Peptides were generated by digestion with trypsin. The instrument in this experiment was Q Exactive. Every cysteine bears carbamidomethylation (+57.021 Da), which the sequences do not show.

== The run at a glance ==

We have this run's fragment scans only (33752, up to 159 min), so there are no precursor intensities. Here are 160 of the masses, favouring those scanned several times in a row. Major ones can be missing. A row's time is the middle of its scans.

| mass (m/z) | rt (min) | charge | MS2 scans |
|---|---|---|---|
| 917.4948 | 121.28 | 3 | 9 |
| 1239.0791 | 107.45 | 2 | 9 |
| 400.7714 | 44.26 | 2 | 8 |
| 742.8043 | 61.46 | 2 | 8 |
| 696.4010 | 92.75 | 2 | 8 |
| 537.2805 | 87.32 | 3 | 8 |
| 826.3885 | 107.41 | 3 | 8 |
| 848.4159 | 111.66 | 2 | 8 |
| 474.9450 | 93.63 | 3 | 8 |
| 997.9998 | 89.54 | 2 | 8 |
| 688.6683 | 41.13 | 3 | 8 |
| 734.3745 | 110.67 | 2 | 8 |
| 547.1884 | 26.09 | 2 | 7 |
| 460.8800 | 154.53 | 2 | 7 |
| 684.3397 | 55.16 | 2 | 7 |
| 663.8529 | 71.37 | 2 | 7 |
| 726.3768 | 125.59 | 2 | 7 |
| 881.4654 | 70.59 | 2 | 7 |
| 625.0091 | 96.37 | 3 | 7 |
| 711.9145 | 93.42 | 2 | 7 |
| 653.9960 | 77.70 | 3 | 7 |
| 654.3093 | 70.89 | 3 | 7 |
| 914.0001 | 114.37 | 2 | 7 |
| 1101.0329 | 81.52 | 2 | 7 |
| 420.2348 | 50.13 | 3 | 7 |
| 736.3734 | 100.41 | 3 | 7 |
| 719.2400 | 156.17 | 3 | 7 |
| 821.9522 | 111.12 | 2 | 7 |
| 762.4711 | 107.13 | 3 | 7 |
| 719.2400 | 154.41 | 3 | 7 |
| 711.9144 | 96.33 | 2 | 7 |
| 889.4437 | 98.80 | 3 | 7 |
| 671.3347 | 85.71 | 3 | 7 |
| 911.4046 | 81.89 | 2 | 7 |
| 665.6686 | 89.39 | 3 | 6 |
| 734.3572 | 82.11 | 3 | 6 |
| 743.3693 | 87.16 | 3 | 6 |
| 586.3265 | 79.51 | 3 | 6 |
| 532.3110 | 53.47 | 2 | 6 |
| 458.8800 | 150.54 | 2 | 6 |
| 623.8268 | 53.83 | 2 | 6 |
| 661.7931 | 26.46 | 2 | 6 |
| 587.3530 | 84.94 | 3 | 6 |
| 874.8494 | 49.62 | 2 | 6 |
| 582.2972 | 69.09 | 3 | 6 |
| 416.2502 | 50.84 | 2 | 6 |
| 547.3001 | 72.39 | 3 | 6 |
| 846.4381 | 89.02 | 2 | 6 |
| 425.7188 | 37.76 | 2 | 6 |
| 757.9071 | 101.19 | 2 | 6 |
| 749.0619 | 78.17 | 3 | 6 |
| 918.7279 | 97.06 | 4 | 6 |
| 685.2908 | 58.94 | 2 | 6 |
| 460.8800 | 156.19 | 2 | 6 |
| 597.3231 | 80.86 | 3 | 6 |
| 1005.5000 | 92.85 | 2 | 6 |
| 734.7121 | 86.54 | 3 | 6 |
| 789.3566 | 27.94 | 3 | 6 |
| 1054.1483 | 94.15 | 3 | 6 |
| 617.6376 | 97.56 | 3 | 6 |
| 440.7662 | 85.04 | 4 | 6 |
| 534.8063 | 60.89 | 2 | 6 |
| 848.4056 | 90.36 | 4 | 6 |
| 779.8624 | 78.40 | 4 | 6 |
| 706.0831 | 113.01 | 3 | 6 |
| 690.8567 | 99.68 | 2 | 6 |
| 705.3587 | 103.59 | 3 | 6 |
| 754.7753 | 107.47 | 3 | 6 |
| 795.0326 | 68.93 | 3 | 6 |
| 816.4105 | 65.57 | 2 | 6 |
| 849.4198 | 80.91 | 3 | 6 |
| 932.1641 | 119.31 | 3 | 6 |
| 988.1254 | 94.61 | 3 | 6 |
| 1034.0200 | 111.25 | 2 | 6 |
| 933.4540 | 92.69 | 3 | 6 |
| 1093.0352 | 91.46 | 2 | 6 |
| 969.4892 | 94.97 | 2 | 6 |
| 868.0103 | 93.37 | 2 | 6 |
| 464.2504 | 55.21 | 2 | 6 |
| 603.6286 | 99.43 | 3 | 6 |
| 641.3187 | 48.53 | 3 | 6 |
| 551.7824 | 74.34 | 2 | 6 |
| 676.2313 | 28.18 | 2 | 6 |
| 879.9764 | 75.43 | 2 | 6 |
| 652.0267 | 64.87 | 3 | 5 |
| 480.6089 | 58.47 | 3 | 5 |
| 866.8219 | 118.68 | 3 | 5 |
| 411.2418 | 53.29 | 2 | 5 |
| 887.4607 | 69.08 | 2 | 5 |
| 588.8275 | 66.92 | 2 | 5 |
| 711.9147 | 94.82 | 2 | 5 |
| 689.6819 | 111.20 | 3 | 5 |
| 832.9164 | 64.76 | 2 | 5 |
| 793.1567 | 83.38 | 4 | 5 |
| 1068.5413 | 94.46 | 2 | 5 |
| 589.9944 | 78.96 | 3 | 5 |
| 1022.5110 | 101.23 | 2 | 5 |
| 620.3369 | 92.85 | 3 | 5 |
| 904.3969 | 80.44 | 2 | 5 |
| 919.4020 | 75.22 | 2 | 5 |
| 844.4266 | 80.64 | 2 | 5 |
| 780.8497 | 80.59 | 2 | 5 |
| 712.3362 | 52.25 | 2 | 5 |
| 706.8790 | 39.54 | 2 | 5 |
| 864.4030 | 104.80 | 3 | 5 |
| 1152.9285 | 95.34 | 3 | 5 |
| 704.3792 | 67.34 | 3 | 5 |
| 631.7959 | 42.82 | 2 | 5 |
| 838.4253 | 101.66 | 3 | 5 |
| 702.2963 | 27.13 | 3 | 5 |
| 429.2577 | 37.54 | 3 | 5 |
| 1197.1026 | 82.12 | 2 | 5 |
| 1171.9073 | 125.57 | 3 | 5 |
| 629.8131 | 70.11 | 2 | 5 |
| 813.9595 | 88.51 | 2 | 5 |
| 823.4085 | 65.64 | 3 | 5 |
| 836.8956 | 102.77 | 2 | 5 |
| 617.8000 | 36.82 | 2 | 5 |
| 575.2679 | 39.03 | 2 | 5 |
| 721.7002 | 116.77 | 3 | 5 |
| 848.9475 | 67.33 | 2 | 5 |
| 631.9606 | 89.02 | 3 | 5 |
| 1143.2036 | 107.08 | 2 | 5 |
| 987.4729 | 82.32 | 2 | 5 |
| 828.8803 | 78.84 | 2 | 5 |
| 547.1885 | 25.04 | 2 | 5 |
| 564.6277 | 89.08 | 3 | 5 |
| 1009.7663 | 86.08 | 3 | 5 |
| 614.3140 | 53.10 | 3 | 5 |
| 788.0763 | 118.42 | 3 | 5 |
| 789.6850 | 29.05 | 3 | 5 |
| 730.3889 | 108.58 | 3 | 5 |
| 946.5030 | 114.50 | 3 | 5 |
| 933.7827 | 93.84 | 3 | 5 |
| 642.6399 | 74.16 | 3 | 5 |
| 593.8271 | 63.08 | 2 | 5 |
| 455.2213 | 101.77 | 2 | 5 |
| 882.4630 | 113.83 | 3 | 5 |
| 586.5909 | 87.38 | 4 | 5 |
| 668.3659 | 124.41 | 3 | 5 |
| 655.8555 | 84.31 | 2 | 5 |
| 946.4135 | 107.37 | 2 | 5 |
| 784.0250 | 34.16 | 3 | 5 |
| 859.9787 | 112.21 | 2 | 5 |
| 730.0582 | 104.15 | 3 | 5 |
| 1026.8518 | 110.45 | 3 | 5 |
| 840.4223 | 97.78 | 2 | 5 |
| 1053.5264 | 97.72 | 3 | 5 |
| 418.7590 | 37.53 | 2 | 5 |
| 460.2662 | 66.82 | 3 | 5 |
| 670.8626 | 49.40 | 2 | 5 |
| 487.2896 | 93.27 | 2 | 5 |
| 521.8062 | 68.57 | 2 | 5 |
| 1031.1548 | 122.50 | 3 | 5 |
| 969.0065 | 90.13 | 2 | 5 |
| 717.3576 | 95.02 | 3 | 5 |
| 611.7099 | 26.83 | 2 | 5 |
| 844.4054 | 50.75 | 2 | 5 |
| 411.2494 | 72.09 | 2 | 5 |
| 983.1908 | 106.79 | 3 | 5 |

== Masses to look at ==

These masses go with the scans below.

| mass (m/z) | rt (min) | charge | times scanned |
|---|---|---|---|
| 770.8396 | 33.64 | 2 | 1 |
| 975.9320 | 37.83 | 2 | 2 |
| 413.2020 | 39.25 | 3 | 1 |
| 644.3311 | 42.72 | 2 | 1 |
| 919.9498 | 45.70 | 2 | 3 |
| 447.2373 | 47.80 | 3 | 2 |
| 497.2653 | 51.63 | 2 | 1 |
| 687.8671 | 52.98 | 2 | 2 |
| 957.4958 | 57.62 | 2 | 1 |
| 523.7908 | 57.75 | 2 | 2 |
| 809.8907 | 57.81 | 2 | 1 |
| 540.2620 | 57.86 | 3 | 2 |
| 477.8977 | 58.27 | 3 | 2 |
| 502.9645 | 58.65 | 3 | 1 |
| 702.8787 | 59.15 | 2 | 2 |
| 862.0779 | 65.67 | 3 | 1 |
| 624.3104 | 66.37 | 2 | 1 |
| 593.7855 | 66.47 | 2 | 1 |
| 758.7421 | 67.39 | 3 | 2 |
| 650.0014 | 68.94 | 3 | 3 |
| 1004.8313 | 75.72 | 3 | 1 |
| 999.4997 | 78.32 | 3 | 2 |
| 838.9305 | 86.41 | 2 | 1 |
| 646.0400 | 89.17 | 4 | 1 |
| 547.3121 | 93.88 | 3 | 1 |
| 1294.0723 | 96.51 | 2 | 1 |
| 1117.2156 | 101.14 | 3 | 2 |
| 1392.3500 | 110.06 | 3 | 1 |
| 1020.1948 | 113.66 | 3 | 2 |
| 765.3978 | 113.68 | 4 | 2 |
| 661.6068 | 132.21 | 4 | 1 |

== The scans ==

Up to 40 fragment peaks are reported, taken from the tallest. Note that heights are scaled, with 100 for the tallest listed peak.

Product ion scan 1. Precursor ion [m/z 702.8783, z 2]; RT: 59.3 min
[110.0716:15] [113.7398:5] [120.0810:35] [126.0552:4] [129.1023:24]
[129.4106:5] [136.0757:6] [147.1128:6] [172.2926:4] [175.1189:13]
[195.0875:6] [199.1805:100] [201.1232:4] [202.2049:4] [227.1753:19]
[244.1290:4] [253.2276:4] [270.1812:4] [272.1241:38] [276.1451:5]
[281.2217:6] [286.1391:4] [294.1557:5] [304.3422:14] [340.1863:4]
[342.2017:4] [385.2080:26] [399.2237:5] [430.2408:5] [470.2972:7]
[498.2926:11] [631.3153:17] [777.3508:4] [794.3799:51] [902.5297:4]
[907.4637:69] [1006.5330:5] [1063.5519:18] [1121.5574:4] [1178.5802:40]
Peptide candidates:
1. LIDGVIYSNGPTR: 0.99
Explained peaks: y1 175.1189; y4 430.2408; y6 631.3153; y7 794.3799; y8 907.4637; y9 1006.5330; y10 1063.5519; y11 1178.5802; b2 227.1753; b3 342.2017; b4 399.2237; b5 498.2926; y7-NH3 777.3508; a2 199.1805; a5 470.2972; int GVI 270.1812; int DGV 272.1241; int IDG 286.1391; int IDGV 385.2080; imm. Y 136.0757

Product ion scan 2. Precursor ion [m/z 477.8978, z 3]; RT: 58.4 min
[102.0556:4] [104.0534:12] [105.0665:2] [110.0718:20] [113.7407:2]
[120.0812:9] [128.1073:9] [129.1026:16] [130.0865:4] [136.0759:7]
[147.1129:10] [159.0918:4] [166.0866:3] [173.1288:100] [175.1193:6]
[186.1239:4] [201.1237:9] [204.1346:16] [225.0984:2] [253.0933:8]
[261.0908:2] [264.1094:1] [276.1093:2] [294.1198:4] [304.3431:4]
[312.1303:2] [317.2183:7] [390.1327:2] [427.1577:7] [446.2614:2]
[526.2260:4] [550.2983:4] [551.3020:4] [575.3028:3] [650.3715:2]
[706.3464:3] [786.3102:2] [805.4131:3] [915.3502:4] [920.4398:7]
Peptide candidates:
1. SISSHDVMEELGK: 0.99
Explained peaks: y1 147.1129; y2 204.1346; y3 317.2183; y4 446.2614; y5 575.3028; y6 706.3464; y7 805.4131; y8 920.4398; b2 201.1237; y1-H2O 129.1026; y1-NH3 130.0865; y2-H2O 186.1239; a2 173.1288; int SH 225.0984; int HD 253.0933; int ME 261.0908; int SSH-H2O 294.1198; int SSH 312.1303; int MEE 390.1327; int SSHD 427.1577; imm. E 102.0556; imm. M 104.0534; imm. H 110.0718

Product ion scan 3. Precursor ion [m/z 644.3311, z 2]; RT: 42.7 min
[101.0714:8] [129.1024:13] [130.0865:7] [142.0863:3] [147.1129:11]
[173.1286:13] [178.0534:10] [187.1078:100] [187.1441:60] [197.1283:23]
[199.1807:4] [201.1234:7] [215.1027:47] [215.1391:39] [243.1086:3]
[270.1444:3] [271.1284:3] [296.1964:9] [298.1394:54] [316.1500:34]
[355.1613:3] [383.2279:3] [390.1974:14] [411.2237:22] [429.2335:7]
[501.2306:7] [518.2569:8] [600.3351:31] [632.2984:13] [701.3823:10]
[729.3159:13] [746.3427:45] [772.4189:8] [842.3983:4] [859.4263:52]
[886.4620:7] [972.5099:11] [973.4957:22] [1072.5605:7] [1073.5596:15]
Peptide candidates:
1. DVTLINNQNEK: 0.99
Explained peaks: y1 147.1129; y3 390.1974; y4 518.2569; y5 632.2984; y6 746.3427; y7 859.4263; y8 972.5099; y9 1073.5596; b2 215.1027; b3 316.1500; b4 429.2335; y1-H2O 129.1024; y1-NH3 130.0865; y4-NH3 501.2306; y6-NH3 729.3159; y7-NH3 842.3983; b3-H2O 298.1394; b4-H2O 411.2237; a2 187.1078; int VT-CO 173.1286; int VT 201.1234; int NQ 243.1086; imm. Q 101.0714
Apparently also in the isolation window: LTVSNATPAGEVK, 2+, precursor 643.85. Ions: b2 215.1391; y6 600.3351; y7 701.3823; y8 772.4189; y9 886.4620; y10 973.4957; y11 1072.5605

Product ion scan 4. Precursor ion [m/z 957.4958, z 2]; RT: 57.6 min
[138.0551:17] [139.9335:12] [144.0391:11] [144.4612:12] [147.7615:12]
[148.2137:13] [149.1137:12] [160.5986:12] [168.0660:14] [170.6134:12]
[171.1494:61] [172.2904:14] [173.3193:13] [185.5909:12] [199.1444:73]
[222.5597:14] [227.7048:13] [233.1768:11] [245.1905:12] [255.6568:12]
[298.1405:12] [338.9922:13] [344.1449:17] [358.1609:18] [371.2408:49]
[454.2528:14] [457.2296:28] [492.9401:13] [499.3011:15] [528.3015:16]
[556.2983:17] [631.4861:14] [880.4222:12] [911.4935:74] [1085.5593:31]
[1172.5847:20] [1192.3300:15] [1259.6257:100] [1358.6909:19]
Peptide candidates:
1. VVLDEVSSSSPSEVQPVR: 0.90
Explained peaks: y3 371.2408; y4 499.3011; y8 911.4935; y10 1085.5593; y11 1172.5847; y12 1259.6257; y13 1358.6909; b2 199.1444; b5 556.2983; a2 171.1494; a5 528.3015; int DEV 344.1449; int LDE 358.1609; int VLDE 457.2296

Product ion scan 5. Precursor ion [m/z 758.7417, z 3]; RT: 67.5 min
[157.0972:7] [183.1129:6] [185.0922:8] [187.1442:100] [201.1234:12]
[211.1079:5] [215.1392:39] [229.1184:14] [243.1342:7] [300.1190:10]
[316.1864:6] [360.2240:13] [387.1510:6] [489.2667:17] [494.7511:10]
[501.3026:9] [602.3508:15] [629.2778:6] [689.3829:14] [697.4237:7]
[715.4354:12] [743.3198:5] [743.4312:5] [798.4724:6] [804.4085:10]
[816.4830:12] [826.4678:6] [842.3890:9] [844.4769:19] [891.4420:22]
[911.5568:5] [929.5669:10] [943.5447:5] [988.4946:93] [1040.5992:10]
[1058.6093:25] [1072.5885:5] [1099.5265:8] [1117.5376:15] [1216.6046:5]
Peptide candidates:
1. TLTGKTITLEVEPSDSIENVK: 0.99
Explained peaks: y3 360.2240; y4 489.2667; y6 689.3829; y7 804.4085; y8 891.4420; y9 988.4946; y9^2+ 494.7511; y10 1117.5376; y11 1216.6046; b2 215.1392; b3 316.1864; b5 501.3026; b6 602.3508; b7 715.4354; b8 816.4830; b9 929.5669; b10 1058.6093; y10-H2O 1099.5265; b7-H2O 697.4237; b8-H2O 798.4724; b9-H2O 911.5568; b10-H2O 1040.5992; a2 187.1442; int PS-CO 157.0972; int SI-H2O 183.1129; int PS 185.0922; int SI 201.1234; int EV-H2O 211.1079; int EV 229.1184; int LE 243.1342; int PSD 300.1190; int PSDS 387.1510; int PSDSIE 629.2778

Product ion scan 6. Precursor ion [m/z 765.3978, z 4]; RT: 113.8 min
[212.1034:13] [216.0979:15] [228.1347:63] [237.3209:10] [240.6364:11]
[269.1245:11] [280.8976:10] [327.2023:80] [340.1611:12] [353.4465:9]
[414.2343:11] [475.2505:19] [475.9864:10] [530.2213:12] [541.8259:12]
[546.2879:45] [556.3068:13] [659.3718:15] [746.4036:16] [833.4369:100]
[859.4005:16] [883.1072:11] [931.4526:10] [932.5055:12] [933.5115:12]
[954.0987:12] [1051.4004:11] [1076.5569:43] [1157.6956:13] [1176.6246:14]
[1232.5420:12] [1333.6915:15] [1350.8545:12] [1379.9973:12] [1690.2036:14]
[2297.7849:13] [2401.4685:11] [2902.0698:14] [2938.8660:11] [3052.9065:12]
Peptide candidates:
1. NLVSAAQASQDVLASAAQSAVGSVSSLADNVK: 0.90
Explained peaks: y4 475.2505; y5 546.2879; y6 659.3718; y7 746.4036; y8 833.4369; y9 932.5055; y11 1076.5569; y14 1333.6915; b2 228.1347; b3 327.2023; b4 414.2343; b6 556.3068; int SQ 216.0979; y9 M+1 933.5115

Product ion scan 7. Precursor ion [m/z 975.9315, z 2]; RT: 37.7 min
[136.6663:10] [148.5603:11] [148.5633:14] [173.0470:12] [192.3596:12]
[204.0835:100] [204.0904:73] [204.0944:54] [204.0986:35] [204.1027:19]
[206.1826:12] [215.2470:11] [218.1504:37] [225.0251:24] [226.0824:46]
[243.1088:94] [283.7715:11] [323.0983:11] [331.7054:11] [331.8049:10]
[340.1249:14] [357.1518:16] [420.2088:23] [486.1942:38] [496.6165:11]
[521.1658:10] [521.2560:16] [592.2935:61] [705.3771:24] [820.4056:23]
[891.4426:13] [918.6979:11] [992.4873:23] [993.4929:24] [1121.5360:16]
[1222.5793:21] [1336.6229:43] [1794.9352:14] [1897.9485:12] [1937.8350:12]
Peptide candidates:
1. NQNEENTETADIATSDAK: 0.99
Explained peaks: y2 218.1504; y4 420.2088; y5 521.2560; y6 592.2935; y7 705.3771; y8 820.4056; y9 891.4426; y10 992.4873; y11 1121.5360; y12 1222.5793; y13 1336.6229; b2 243.1088; b3 357.1518; b4 486.1942; b2-NH3 226.0824; b3-NH3 340.1249; y10 M+1 993.4929

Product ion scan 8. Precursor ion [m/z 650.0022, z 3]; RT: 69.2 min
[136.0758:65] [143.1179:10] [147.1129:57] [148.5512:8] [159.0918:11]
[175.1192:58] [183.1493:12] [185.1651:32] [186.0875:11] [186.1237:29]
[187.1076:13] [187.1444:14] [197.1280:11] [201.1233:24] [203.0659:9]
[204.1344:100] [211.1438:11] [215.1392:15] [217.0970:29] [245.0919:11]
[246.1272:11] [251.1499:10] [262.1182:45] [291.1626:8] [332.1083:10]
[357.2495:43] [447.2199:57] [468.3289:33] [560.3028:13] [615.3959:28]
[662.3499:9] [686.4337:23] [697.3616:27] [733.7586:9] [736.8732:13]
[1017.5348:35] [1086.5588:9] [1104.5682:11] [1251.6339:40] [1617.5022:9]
Peptide candidates:
1. RLVVFATDDSFHIAGDGK: 0.99
Explained peaks: y1 147.1129; y2 204.1344; y5 447.2199; y6 560.3028; y7 697.3616; b4 468.3289; b5 615.3959; b6 686.4337; b9 1017.5348; b10 1104.5682; b11 1251.6339; y2-H2O 186.1237; y2-NH3 187.1076; b10-H2O 1086.5588; int DS 203.0659; int HI 251.1499; int TDD 332.1083

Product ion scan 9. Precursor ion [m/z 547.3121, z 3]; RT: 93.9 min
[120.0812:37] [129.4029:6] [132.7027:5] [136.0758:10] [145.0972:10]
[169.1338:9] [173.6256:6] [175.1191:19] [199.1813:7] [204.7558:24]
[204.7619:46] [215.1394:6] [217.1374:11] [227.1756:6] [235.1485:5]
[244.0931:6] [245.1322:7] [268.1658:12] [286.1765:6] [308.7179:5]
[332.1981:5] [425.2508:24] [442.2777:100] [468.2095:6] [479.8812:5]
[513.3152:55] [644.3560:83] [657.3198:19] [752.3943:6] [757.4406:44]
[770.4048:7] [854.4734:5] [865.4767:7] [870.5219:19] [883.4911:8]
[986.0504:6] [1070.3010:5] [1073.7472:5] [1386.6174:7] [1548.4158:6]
Peptide candidates:
1. TALQQDLLLMAPGLR: 0.99
Explained peaks: y1 175.1191; y4 442.2777; y5 513.3152; y6 644.3560; y7 757.4406; y8 870.5219; b3 286.1765; b6 657.3198; b7 770.4048; b8 883.4911; y4-NH3 425.2508; b3-H2O 268.1658; b7-H2O 752.3943; b8-H2O 865.4767; a2 145.0972; int LL-CO 199.1813; int LM-CO 217.1374; int LL 227.1756; int QD 244.0931; int LM 245.1322

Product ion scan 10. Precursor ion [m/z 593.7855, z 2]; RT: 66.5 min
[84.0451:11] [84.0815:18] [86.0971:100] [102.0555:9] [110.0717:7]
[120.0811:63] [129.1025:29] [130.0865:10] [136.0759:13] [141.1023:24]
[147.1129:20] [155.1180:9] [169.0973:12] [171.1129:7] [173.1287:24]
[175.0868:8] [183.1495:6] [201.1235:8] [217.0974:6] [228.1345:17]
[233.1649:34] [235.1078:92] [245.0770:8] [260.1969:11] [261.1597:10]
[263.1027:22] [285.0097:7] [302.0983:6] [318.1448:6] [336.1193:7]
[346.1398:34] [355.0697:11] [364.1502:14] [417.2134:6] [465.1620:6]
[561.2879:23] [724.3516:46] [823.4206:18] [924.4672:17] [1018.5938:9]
Peptide candidates:
1. DFTVYGDELK: 0.99
Explained peaks: y1 147.1129; y2 260.1969; y5 561.2879; y6 724.3516; y7 823.4206; y8 924.4672; b2 263.1027; b3 364.1502; y1-H2O 129.1025; y1-NH3 130.0865; b3-H2O 346.1398; a2 235.1078; int TV-CO 173.1287; int TV 201.1235; int DE 245.0770; int GDE 302.0983; int YGD 336.1193; int YGDE 465.1620; imm. E-H2O 84.0451; imm. K-NH3 84.0815; imm. L/I 86.0971; imm. E 102.0555; imm. F 120.0811; imm. Y 136.0759

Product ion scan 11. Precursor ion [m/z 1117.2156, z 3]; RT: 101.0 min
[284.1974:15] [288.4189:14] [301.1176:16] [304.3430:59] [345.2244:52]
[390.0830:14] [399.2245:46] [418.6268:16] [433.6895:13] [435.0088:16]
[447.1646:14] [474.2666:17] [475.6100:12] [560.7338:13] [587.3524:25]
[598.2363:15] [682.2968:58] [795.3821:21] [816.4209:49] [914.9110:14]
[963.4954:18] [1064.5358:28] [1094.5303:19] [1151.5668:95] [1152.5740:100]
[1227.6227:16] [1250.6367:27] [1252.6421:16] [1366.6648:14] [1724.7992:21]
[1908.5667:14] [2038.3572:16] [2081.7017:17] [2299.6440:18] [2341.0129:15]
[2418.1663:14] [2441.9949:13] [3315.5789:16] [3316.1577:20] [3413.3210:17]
Peptide candidates:
1. VAIDPSTGNLHIMYITEEDVSTFNDLEGIR: 0.90
Explained peaks: y3 345.2244; y4 474.2666; y5 587.3524; y7 816.4209; y8 963.4954; y9 1064.5358; y10 1151.5668; y11 1250.6367; y15 1724.7992; b3 284.1974; b4 399.2245; y10 M+1 1152.5740

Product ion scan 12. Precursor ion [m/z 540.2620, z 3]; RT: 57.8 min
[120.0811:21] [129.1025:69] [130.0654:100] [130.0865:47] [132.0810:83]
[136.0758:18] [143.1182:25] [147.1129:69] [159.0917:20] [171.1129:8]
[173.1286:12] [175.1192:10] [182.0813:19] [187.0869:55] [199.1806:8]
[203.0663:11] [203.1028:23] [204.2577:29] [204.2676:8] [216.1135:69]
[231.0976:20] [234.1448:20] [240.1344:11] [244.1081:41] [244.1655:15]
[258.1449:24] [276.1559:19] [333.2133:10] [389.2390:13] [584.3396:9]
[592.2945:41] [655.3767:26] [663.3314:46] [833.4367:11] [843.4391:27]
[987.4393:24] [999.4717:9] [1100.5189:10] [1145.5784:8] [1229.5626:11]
Peptide candidates:
1. GWTEEQVREDIEK: 0.90
Explained peaks: y1 147.1129; y2 276.1559; y3 389.2390; y9 1145.5784; b2 244.1081; y1-H2O 129.1025; y1-NH3 130.0865; y2-H2O 258.1449; a2 216.1135; imm. W 159.0917
Apparently also in the isolation window: KADIGVAMGIAGSDVSK, 3+, precursor 540.29. Ions: y2 234.1448; y3 333.2133; b6 584.3396; y6 592.2945; b7 655.3767; y7 663.3314; y9 833.4367; b9 843.4391

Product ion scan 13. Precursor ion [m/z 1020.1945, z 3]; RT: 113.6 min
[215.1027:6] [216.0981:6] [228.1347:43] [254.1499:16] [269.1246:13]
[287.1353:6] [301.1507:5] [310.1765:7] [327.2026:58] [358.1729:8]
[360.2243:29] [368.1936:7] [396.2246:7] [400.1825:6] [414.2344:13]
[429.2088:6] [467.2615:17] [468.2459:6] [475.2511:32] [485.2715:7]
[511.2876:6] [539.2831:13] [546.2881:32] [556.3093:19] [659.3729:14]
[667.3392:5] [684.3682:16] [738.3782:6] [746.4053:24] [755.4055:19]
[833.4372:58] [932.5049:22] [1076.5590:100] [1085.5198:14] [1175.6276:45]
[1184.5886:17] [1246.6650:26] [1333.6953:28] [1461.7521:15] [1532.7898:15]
Same neutral mass as scan 6, in a different charge state and at about the same time. Shared peaks include scan 6's y4, y5, y6, y7, y8, y9, y11 and y14.
Peptide candidates:
1. NLVSAAQASQDVLASAAQSAVGSVSSLADNVK: 0.99
Explained peaks: y3 360.2243; y4 475.2511; y5 546.2881; y6 659.3729; y7 746.4053; y8 833.4372; y9 932.5049; y11 1076.5590; y12 1175.6276; y13 1246.6650; y14 1333.6953; y15 1461.7521; y16 1532.7898; b2 228.1347; b3 327.2026; b4 414.2344; b5 485.2715; b6 556.3093; b7 684.3682; b8 755.4055; b11 1085.5198; b12 1184.5886; b3-NH3 310.1765; b4-H2O 396.2246; b5-H2O 467.2615; b5-NH3 468.2459; b6-NH3 539.2831; b8-NH3 738.3782; int DV 215.1027; int SQ 216.0981; int QAS-H2O 269.1246; int QAS 287.1353; int ASAA 301.1507; int SAAQ 358.1729; int ADNV 400.1825

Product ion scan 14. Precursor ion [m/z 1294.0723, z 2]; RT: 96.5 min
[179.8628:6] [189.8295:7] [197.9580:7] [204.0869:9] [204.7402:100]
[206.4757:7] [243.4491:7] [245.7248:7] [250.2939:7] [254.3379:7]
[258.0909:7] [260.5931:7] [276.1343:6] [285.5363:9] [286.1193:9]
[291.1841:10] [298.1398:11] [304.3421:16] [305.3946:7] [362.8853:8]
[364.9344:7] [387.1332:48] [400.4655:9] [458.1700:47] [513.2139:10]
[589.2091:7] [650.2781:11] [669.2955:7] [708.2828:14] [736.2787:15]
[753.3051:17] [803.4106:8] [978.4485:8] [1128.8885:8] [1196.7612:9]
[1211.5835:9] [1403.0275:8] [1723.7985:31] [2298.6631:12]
Peptide candidates:
1. CPEAMFQPAFLGMESAGIHETTY: 0.90
Explained peaks: y4 513.2139; y5 650.2781; y9 978.4485; y16 1723.7985; b2 258.0909; b3 387.1332; b4 458.1700; b5 589.2091; b6 736.2787; a6 708.2828; int PEA 298.1398

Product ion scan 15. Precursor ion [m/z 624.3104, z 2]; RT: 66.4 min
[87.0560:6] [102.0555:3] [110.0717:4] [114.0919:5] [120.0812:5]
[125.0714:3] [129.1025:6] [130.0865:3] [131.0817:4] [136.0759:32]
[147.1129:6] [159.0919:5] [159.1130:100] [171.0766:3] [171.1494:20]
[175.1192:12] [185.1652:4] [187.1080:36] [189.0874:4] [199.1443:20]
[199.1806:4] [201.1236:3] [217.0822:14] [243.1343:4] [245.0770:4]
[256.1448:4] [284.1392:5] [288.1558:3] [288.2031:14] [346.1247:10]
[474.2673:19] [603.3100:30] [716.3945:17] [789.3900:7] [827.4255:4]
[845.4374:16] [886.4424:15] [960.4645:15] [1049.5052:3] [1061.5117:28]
Peptide candidates:
1. SVTDELEGELR: 0.99
Explained peaks: y1 175.1192; y2 288.2031; y4 474.2673; y5 603.3100; y6 716.3945; y7 845.4374; y8 960.4645; y9 1061.5117; b2 187.1080; b3 288.1558; y7-H2O 827.4255; a2 159.1130; int TD-CO 189.0874; int VT 201.1236; int TD 217.0822; int EL 243.1343; int DE 245.0770; int TDE 346.1247; imm. E 102.0555

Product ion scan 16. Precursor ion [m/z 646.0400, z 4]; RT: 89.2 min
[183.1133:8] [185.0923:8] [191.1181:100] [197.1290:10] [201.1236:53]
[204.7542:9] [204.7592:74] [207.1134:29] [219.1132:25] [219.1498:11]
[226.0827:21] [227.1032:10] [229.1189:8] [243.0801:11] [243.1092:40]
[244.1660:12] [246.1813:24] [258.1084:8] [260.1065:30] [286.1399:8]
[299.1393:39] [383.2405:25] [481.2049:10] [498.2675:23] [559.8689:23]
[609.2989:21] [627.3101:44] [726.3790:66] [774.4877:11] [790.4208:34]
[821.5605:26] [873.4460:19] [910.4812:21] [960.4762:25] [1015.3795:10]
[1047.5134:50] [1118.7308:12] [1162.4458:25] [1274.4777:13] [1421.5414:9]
Peptide candidates:
1. MQEGYDHSYYFISSFVEDHVK: 0.99
Explained peaks: y2 246.1813; y3 383.2405; y4 498.2675; y5 627.3101; y6 726.3790; y7 873.4460; y8 960.4762; y9 1047.5134; b2 260.1065; b10 1274.4777; b11 1421.5414; y5-H2O 609.2989; b2-NH3 243.0801; int VEDH 481.2049

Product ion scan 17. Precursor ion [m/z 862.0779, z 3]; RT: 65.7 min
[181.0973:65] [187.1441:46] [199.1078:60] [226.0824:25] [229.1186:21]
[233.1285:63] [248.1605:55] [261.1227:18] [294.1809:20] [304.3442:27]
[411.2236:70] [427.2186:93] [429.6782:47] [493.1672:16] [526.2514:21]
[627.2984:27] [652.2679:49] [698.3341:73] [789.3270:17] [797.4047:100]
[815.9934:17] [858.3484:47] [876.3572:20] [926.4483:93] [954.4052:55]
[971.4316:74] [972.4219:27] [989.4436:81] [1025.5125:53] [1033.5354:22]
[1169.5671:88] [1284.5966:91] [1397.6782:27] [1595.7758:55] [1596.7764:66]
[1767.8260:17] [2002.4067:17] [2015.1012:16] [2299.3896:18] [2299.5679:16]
Peptide candidates:
1. QDHEAAHSLPTIDGSVEVATDYTK: 0.75
Explained peaks: y2 248.1605; y3 411.2236; y4 526.2514; y5 627.2984; y6 698.3341; y7 797.4047; y8 926.4483; y9 1025.5125; y11 1169.5671; y12 1284.5966; y13 1397.6782; y15 1595.7758; b6 652.2679; b7 789.3270; b8 876.3572; b9 989.4436; b2-H2O 226.0824; b4-NH3 493.1672; b8-H2O 858.3484; b8-H2O^2+ 429.6782; b9-H2O 971.4316; b9-NH3 972.4219; int PT-H2O 181.0973; int PT 199.1078; int ID 229.1186; int PTID 427.2186; y15 M+1 1596.7764

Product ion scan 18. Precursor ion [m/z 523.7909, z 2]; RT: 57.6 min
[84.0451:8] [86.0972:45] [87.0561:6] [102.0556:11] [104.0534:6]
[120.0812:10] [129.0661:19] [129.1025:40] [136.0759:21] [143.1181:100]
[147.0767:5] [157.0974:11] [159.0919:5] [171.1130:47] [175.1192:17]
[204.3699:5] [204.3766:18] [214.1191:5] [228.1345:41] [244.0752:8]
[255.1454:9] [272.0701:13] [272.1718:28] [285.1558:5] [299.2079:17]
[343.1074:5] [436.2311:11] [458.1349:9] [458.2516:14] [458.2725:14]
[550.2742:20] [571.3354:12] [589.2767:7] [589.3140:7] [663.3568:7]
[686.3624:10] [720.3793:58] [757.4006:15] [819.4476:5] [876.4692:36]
Peptide candidates:
1. AVGVGINGFGR: 0.99
Explained peaks: y1 175.1192; y4 436.2311; y5 550.2742; y6 663.3568; y7 720.3793; y8 819.4476; y9 876.4692; b2 171.1130; b3 228.1345; a2 143.1181; int VG-CO 129.1025; int VG 157.0974; int GVG 214.1191; int GIN 285.1558; imm. L/I 86.0972; imm. N 87.0561; imm. F 120.0812

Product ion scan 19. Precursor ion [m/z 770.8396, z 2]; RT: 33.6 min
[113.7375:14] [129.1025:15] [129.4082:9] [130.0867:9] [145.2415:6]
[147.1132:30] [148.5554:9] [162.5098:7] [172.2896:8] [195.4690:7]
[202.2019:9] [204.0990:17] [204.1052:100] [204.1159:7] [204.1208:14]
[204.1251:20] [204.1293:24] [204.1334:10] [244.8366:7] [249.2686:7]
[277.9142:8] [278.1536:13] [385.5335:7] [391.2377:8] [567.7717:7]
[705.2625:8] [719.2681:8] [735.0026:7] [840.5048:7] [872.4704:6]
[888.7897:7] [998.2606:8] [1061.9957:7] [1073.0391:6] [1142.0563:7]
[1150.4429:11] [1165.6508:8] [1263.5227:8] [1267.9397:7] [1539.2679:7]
Peptide candidates:
1. RECSGDASESALMK: 0.90
Explained peaks: y1 147.1132; y2 278.1536; y3 391.2377; b6 705.2625; b11 1150.4429; b12 1263.5227; y1-H2O 129.1025; y1-NH3 130.0867

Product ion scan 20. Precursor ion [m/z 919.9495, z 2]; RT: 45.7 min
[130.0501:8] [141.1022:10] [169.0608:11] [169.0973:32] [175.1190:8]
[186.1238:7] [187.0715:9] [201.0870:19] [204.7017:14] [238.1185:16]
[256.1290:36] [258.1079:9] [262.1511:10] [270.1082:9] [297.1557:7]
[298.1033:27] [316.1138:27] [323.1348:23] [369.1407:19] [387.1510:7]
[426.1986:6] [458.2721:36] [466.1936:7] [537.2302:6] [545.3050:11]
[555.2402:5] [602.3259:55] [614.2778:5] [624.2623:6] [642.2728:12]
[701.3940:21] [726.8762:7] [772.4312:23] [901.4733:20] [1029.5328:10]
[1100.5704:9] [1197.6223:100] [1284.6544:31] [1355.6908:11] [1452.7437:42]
Peptide candidates:
1. EGEAPASPAQEAVGSPVSR: 0.99
Explained peaks: y1 175.1190; y2 262.1511; y4 458.2721; y5 545.3050; y6 602.3259; y7 701.3940; y8 772.4312; y9 901.4733; y10 1029.5328; y11 1100.5704; y12 1197.6223; y13 1284.6544; y14 1355.6908; y15 1452.7437; y15^2+ 726.8762; b2 187.0715; b3 316.1138; b4 387.1510; b6 555.2402; b7 642.2728; b2-H2O 169.0608; b3-H2O 298.1033; b4-H2O 369.1407; b5-H2O 466.1936; b6-H2O 537.2302; b7-H2O 624.2623; a7 614.2778; int AP-CO 141.1022; int AP 169.0973; int EA 201.0870; int PAS-H2O 238.1185; int PAS 256.1290; int QE 258.1079; int PAQ 297.1557; int PAQE 426.1986

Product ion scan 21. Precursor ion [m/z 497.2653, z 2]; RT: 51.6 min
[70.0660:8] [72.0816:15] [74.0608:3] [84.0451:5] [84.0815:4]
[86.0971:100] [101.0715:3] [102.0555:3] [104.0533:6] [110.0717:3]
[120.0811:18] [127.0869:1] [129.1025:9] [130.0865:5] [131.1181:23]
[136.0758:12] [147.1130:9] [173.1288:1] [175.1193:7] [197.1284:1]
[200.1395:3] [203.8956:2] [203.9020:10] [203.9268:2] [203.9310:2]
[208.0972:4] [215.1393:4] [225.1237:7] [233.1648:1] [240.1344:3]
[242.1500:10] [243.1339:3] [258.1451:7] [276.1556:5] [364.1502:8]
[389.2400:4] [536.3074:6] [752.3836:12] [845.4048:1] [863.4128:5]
Peptide candidates:
1. LQTDFIEK: 0.99
Explained peaks: y1 147.1130; y2 276.1556; y3 389.2400; y4 536.3074; y6 752.3836; b2 242.1500; y1-H2O 129.1025; y1-NH3 130.0865; y2-H2O 258.1451; y7-NH3 863.4128; b2-NH3 225.1237; int IE-CO 215.1393; int IE 243.1339; int TDF 364.1502; imm. T 74.0608; imm. E-H2O 84.0451; imm. K-NH3 84.0815; imm. L/I 86.0971; imm. Q 101.0715; imm. E 102.0555; imm. F 120.0811

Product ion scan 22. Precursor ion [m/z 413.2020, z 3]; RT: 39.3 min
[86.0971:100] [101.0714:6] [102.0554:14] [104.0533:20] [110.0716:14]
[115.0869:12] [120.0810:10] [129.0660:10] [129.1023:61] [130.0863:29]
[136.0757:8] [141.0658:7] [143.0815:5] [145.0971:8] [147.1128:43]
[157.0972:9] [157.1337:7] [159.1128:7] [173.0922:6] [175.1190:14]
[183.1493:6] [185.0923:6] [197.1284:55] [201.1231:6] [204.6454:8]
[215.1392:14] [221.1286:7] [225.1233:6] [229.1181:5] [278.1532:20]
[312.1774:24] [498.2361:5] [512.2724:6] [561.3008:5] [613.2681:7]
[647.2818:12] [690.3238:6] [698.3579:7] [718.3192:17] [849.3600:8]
Peptide candidates:
1. ELATMREEMK: 0.90
Explained peaks: y1 147.1128; y2 278.1532; y8^2+ 498.2361; y1-H2O 129.1023; y1-NH3 130.0863; b2-H2O 225.1233; a1 102.0554; a2 215.1392; int AT-CO 145.0971; int AT 173.0922; imm. L/I 86.0971; imm. M 104.0533

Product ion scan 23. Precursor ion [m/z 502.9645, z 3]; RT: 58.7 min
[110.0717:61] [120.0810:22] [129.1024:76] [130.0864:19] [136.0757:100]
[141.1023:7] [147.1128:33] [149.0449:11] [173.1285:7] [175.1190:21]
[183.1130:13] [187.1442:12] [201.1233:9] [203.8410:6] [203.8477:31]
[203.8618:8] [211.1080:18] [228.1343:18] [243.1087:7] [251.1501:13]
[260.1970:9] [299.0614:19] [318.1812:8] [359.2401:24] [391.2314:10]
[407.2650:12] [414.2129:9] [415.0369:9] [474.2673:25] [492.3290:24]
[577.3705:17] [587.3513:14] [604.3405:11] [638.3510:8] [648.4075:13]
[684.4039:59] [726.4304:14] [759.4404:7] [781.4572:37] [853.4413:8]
Peptide candidates:
1. KILHYAPPLDLAR: 0.99
Explained peaks: y1 175.1190; y3 359.2401; y4 474.2673; y5 587.3513; y6 684.4039; y7 781.4572; y7^2+ 391.2314; b4 492.3290; b6 726.4304; int LH 251.1501; int LHY 414.2129; imm. H 110.0717; imm. Y 136.0757

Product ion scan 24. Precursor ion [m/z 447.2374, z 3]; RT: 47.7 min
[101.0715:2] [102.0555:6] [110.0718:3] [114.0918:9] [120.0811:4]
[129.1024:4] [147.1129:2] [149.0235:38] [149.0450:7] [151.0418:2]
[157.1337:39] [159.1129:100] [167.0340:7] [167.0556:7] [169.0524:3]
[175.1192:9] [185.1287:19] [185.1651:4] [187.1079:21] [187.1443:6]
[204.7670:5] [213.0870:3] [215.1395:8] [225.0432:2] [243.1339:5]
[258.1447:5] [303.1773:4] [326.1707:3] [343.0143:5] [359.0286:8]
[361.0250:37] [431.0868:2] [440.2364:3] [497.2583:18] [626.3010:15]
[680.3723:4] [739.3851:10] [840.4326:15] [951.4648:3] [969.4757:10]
Peptide candidates:
1. SVALETLEGHQR: 0.99
Explained peaks: y1 175.1192; y2 303.1773; y3 440.2364; y4 497.2583; y5 626.3010; y6 739.3851; y7 840.4326; y8 969.4757; b2 187.1079; b3 258.1447; y8-H2O 951.4648; a2 159.1129; int AL-CO 157.1337; int AL 185.1287; int TL-CO 187.1443; int TL 215.1395; int LE 243.1339; imm. Q 101.0715; imm. E 102.0555; imm. H 110.0718

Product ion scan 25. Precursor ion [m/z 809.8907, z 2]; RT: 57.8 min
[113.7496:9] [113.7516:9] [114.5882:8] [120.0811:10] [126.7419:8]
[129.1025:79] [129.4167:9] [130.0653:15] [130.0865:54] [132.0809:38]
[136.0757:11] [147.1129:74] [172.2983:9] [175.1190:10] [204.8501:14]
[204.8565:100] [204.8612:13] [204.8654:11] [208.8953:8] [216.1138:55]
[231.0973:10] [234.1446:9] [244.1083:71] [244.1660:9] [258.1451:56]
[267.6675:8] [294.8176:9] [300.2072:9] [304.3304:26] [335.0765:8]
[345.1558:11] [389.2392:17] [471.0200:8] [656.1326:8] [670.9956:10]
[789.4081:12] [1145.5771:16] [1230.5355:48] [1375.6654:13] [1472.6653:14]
The same neutral mass as scan 12, at another charge and at about the same time. Shared peaks include that scan's b2, y1, y3 and y9.
Peptide candidates:
1. GWTEEQVREDIEK: 0.99
Explained peaks: y1 147.1129; y3 389.2392; y6 789.4081; y9 1145.5771; y11 1375.6654; b2 244.1083; b3 345.1558; b10 1230.5355; b12 1472.6653; y1-H2O 129.1025; y1-NH3 130.0865; y2-H2O 258.1451; a2 216.1138; int TE 231.0973

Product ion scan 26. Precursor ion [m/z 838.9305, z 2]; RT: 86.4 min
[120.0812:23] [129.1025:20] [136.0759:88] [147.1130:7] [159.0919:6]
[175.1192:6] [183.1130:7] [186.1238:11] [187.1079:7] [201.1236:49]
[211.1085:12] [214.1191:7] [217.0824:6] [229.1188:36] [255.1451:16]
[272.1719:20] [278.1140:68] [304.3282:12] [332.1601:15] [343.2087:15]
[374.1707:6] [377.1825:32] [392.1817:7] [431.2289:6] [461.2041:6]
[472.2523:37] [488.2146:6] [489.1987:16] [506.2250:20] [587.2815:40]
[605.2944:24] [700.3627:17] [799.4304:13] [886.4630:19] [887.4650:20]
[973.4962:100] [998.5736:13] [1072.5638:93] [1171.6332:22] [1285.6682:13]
Peptide candidates:
1. EVYNVVSSVLDEAPR: 0.99
Explained peaks: y1 175.1192; y2 272.1719; y3 343.2087; y4 472.2523; y5 587.2815; y6 700.3627; y7 799.4304; y8 886.4630; y9 973.4962; y10 1072.5638; y11 1171.6332; y12 1285.6682; b2 229.1188; b3 392.1817; b4 506.2250; b5 605.2944; y2-NH3 255.1451; b2-H2O 211.1085; b3-H2O 374.1707; b4-H2O 488.2146; b4-NH3 489.1987; a2 201.1236; int NV-CO 186.1238; int VS 187.1079; int NV 214.1191; int YN 278.1140; int VYN 377.1825; imm. Y 136.0759; y8 M+1 887.4650

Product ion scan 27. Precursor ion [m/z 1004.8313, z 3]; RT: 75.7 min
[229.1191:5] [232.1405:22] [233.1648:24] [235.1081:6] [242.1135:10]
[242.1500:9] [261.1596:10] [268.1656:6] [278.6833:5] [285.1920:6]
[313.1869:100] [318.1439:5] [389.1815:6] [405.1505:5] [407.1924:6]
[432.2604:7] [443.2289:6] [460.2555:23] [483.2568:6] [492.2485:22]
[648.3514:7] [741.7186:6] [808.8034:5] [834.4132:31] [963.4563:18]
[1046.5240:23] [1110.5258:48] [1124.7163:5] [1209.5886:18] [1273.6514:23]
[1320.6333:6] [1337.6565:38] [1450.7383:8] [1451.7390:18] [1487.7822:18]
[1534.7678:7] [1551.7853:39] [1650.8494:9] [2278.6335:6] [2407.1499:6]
Peptide candidates:
1. AQIFSTAADNQNTVTIQVFEGERPM[Oxidation]TK: 0.90
Explained peaks: y4 492.2485; y5 648.3514; y7 834.4132; y8 963.4563; y9 1110.5258; y10 1209.5886; y11 1337.6565; y12 1450.7383; y13 1551.7853; y14 1650.8494; b3 313.1869; b4 460.2555; y9-CH4SO 1046.5240; y11-CH4SO 1273.6514; y11-NH3 1320.6333; y13-CH4SO 1487.7822; y13-NH3 1534.7678; b4-NH3 443.2289; a3 285.1920; a4 432.2604; int IF-CO 233.1648; int FS 235.1081; int QI 242.1500; int IF 261.1596; int FSTA 407.1924

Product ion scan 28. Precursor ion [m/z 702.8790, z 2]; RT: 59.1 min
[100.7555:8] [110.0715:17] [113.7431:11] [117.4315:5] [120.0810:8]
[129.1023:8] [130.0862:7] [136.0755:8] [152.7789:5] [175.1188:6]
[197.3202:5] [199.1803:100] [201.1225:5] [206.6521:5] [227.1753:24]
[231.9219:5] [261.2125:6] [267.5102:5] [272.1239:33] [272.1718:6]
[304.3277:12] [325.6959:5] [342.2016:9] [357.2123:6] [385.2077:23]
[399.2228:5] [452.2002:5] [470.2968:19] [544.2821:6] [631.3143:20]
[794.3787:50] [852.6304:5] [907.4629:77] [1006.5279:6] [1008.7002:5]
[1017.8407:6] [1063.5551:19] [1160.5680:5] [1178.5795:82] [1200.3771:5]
The same precursor as scan 1 and at about the same time. Recurring here: scan 1's b4, y1, y6, y7, y8, y9, y10 and y11.
Peptide candidates:
1. LIDGVIYSNGPTR: 0.99
Explained peaks: y1 175.1188; y5 544.2821; y6 631.3143; y7 794.3787; y8 907.4629; y9 1006.5279; y10 1063.5551; y11 1178.5795; b2 227.1753; b3 342.2016; b4 399.2228; y11-H2O 1160.5680; a2 199.1803; int DGV 272.1239; int IDGV 385.2077; imm. Y 136.0755

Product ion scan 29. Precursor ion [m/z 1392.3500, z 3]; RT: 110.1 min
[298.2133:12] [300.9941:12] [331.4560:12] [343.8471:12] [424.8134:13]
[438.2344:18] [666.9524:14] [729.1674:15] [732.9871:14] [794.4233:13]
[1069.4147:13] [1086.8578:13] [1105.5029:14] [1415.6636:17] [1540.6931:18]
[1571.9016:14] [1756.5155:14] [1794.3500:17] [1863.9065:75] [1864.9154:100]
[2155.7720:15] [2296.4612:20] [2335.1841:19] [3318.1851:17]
Peptide candidates:
1. LAITSTPN[Deamidated]QDNPLMEGVEGTAGIPILGCDVWEHAYYLK with an M+1 precursor: 0.20
2. LAITSTPNQDN[Deamidated]PLMEGVEGTAGIPILGCDVWEHAYYLK with an M+1 precursor: 0.15
3. LAITSTPNQDNPLMEGVEGTAGIPILGCDVWEHAYYLK with an M+2 precursor: 0.15
Explained peaks (top candidate): y6 794.4233; y12 1540.6931; y15 1863.9065; y32^2+ 1794.3500; b3 298.2133; y15 M+1 1864.9154

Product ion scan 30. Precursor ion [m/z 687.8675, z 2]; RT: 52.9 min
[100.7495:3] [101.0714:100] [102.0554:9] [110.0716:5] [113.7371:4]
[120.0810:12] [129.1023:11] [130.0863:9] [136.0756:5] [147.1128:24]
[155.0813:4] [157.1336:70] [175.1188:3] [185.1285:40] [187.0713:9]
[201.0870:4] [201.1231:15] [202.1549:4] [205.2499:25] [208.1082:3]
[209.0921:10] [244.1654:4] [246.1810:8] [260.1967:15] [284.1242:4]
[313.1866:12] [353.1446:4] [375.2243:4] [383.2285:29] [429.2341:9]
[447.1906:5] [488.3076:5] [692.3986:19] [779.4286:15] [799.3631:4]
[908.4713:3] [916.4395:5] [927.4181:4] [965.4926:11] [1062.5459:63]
Peptide candidates:
1. AIQPGESPYSVVK: 0.99
Explained peaks: y1 147.1128; y2 246.1810; y6 692.3986; y7 779.4286; y8 908.4713; y9 965.4926; y10 1062.5459; b2 185.1285; b3 313.1866; y1-H2O 129.1023; y1-NH3 130.0863; a2 157.1336; int PG 155.0813; int GE 187.0713; int PGE 284.1242; imm. Q 101.0714; imm. E 102.0554; imm. Y 136.0756

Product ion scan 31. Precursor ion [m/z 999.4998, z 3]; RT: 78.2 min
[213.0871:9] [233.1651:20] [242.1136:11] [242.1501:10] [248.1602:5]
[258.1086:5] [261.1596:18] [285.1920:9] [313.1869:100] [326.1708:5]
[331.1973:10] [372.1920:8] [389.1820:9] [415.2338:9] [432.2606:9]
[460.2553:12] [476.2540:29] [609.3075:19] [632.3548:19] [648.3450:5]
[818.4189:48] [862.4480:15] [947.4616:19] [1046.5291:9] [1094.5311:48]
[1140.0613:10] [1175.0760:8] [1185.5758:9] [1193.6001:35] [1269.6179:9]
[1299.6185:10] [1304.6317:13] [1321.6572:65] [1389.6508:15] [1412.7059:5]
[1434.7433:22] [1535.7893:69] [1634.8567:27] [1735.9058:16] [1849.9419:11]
Compared with scan 27, the neutral mass is about 15.99 Da lighter. The peaks in common include that scan's b3 and b4. Shifted by that mass: that scan's y4 to 476.2540, y5 to 632.3548, y7 to 818.4189, y8 to 947.4616, y9 to 1094.5311.
Peptide candidates:
1. AQIFSTAADNQNTVTIQVFEGERPMTK: 0.99
Explained peaks: y2 248.1602; y4 476.2540; y5 632.3548; y7 818.4189; y8 947.4616; y9 1094.5311; y10 1193.6001; y11 1321.6572; y12 1434.7433; y13 1535.7893; y14 1634.8567; y15 1735.9058; y16 1849.9419; y18^2+ 1046.5291; y21^2+ 1175.0760; b3 313.1869; b4 460.2553; y11-NH3 1304.6317; a3 285.1920; a4 432.2606; int IF-CO 233.1651; int QI 242.1501; int AAD 258.1086; int IF 261.1596

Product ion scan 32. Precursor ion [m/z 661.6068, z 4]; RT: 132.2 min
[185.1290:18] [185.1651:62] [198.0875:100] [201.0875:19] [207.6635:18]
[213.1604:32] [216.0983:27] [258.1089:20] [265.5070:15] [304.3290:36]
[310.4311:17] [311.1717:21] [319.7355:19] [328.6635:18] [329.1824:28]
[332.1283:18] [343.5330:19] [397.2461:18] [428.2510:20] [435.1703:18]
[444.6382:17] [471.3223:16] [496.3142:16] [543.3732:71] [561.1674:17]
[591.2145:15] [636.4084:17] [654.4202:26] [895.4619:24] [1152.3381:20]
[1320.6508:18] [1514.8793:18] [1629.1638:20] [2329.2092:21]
Peptide candidates:
1. GSALVILAEGAEEMEAVITTDVLRR: 0.90
Explained peaks: y4 543.3732; y16^2+ 895.4619; b3 216.0983; b4 329.1824; b5 428.2510; b7 654.4202; b3-H2O 198.0875; b4-H2O 311.1717; b7-H2O 636.4084; int AEG 258.1089; int MEA 332.1283

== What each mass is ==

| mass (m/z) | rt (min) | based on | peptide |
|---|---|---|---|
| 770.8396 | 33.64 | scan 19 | RECSGDASESALMK |
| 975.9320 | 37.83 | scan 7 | NQNEENTETADIATSDAK |
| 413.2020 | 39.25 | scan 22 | ELATMREEMK |
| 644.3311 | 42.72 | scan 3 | DVTLINNQNEK |
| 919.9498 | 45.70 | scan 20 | EGEAPASPAQEAVGSPVSR |
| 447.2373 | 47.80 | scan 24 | SVALETLEGHQR |
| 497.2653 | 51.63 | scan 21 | LQTDFIEK |
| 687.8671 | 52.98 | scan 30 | AIQPGESPYSVVK |
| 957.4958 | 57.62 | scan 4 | VVLDEVSSSSPSEVQPVR |
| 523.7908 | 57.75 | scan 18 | AVGVGINGFGR |
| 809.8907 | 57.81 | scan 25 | GWTEEQVREDIEK |
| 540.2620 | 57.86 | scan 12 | GWTEEQVREDIEK |
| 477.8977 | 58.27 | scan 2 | SISSHDVMEELGK |
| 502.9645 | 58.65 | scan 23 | KILHYAPPLDLAR |
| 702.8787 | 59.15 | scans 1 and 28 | LIDGVIYSNGPTR |
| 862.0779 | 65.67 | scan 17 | QDHEAAHSLPTIDGSVEVATDYTK (uncertain) |
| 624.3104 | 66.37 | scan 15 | SVTDELEGELR |
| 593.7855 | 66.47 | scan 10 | DFTVYGDELK |
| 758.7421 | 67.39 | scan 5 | TLTGKTITLEVEPSDSIENVK |
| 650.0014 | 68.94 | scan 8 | RLVVFATDDSFHIAGDGK |
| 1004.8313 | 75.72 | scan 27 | AQIFSTAADNQNTVTIQVFEGERPM[Oxidation]TK |
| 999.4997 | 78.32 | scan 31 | AQIFSTAADNQNTVTIQVFEGERPMTK |
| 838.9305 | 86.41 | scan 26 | EVYNVVSSVLDEAPR |
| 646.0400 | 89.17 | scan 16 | MQEGYDHSYYFISSFVEDHVK |
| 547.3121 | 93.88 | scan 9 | TALQQDLLLMAPGLR |
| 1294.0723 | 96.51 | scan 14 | CPEAMFQPAFLGMESAGIHETTY |
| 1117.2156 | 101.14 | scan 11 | VAIDPSTGNLHIMYITEEDVSTFNDLEGIR |
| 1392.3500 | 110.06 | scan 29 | LAITSTPN[Deamidated]QDNPLMEGVEGTAGIPILGCDVWEHAYYLK with an M+1 precursor (only a guess) |
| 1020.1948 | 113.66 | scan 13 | NLVSAAQASQDVLASAAQSAVGSVSSLADNVK |
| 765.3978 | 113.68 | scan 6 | NLVSAAQASQDVLASAAQSAVGSVSSLADNVK |
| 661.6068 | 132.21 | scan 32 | GSALVILAEGAEEMEAVITTDVLRR |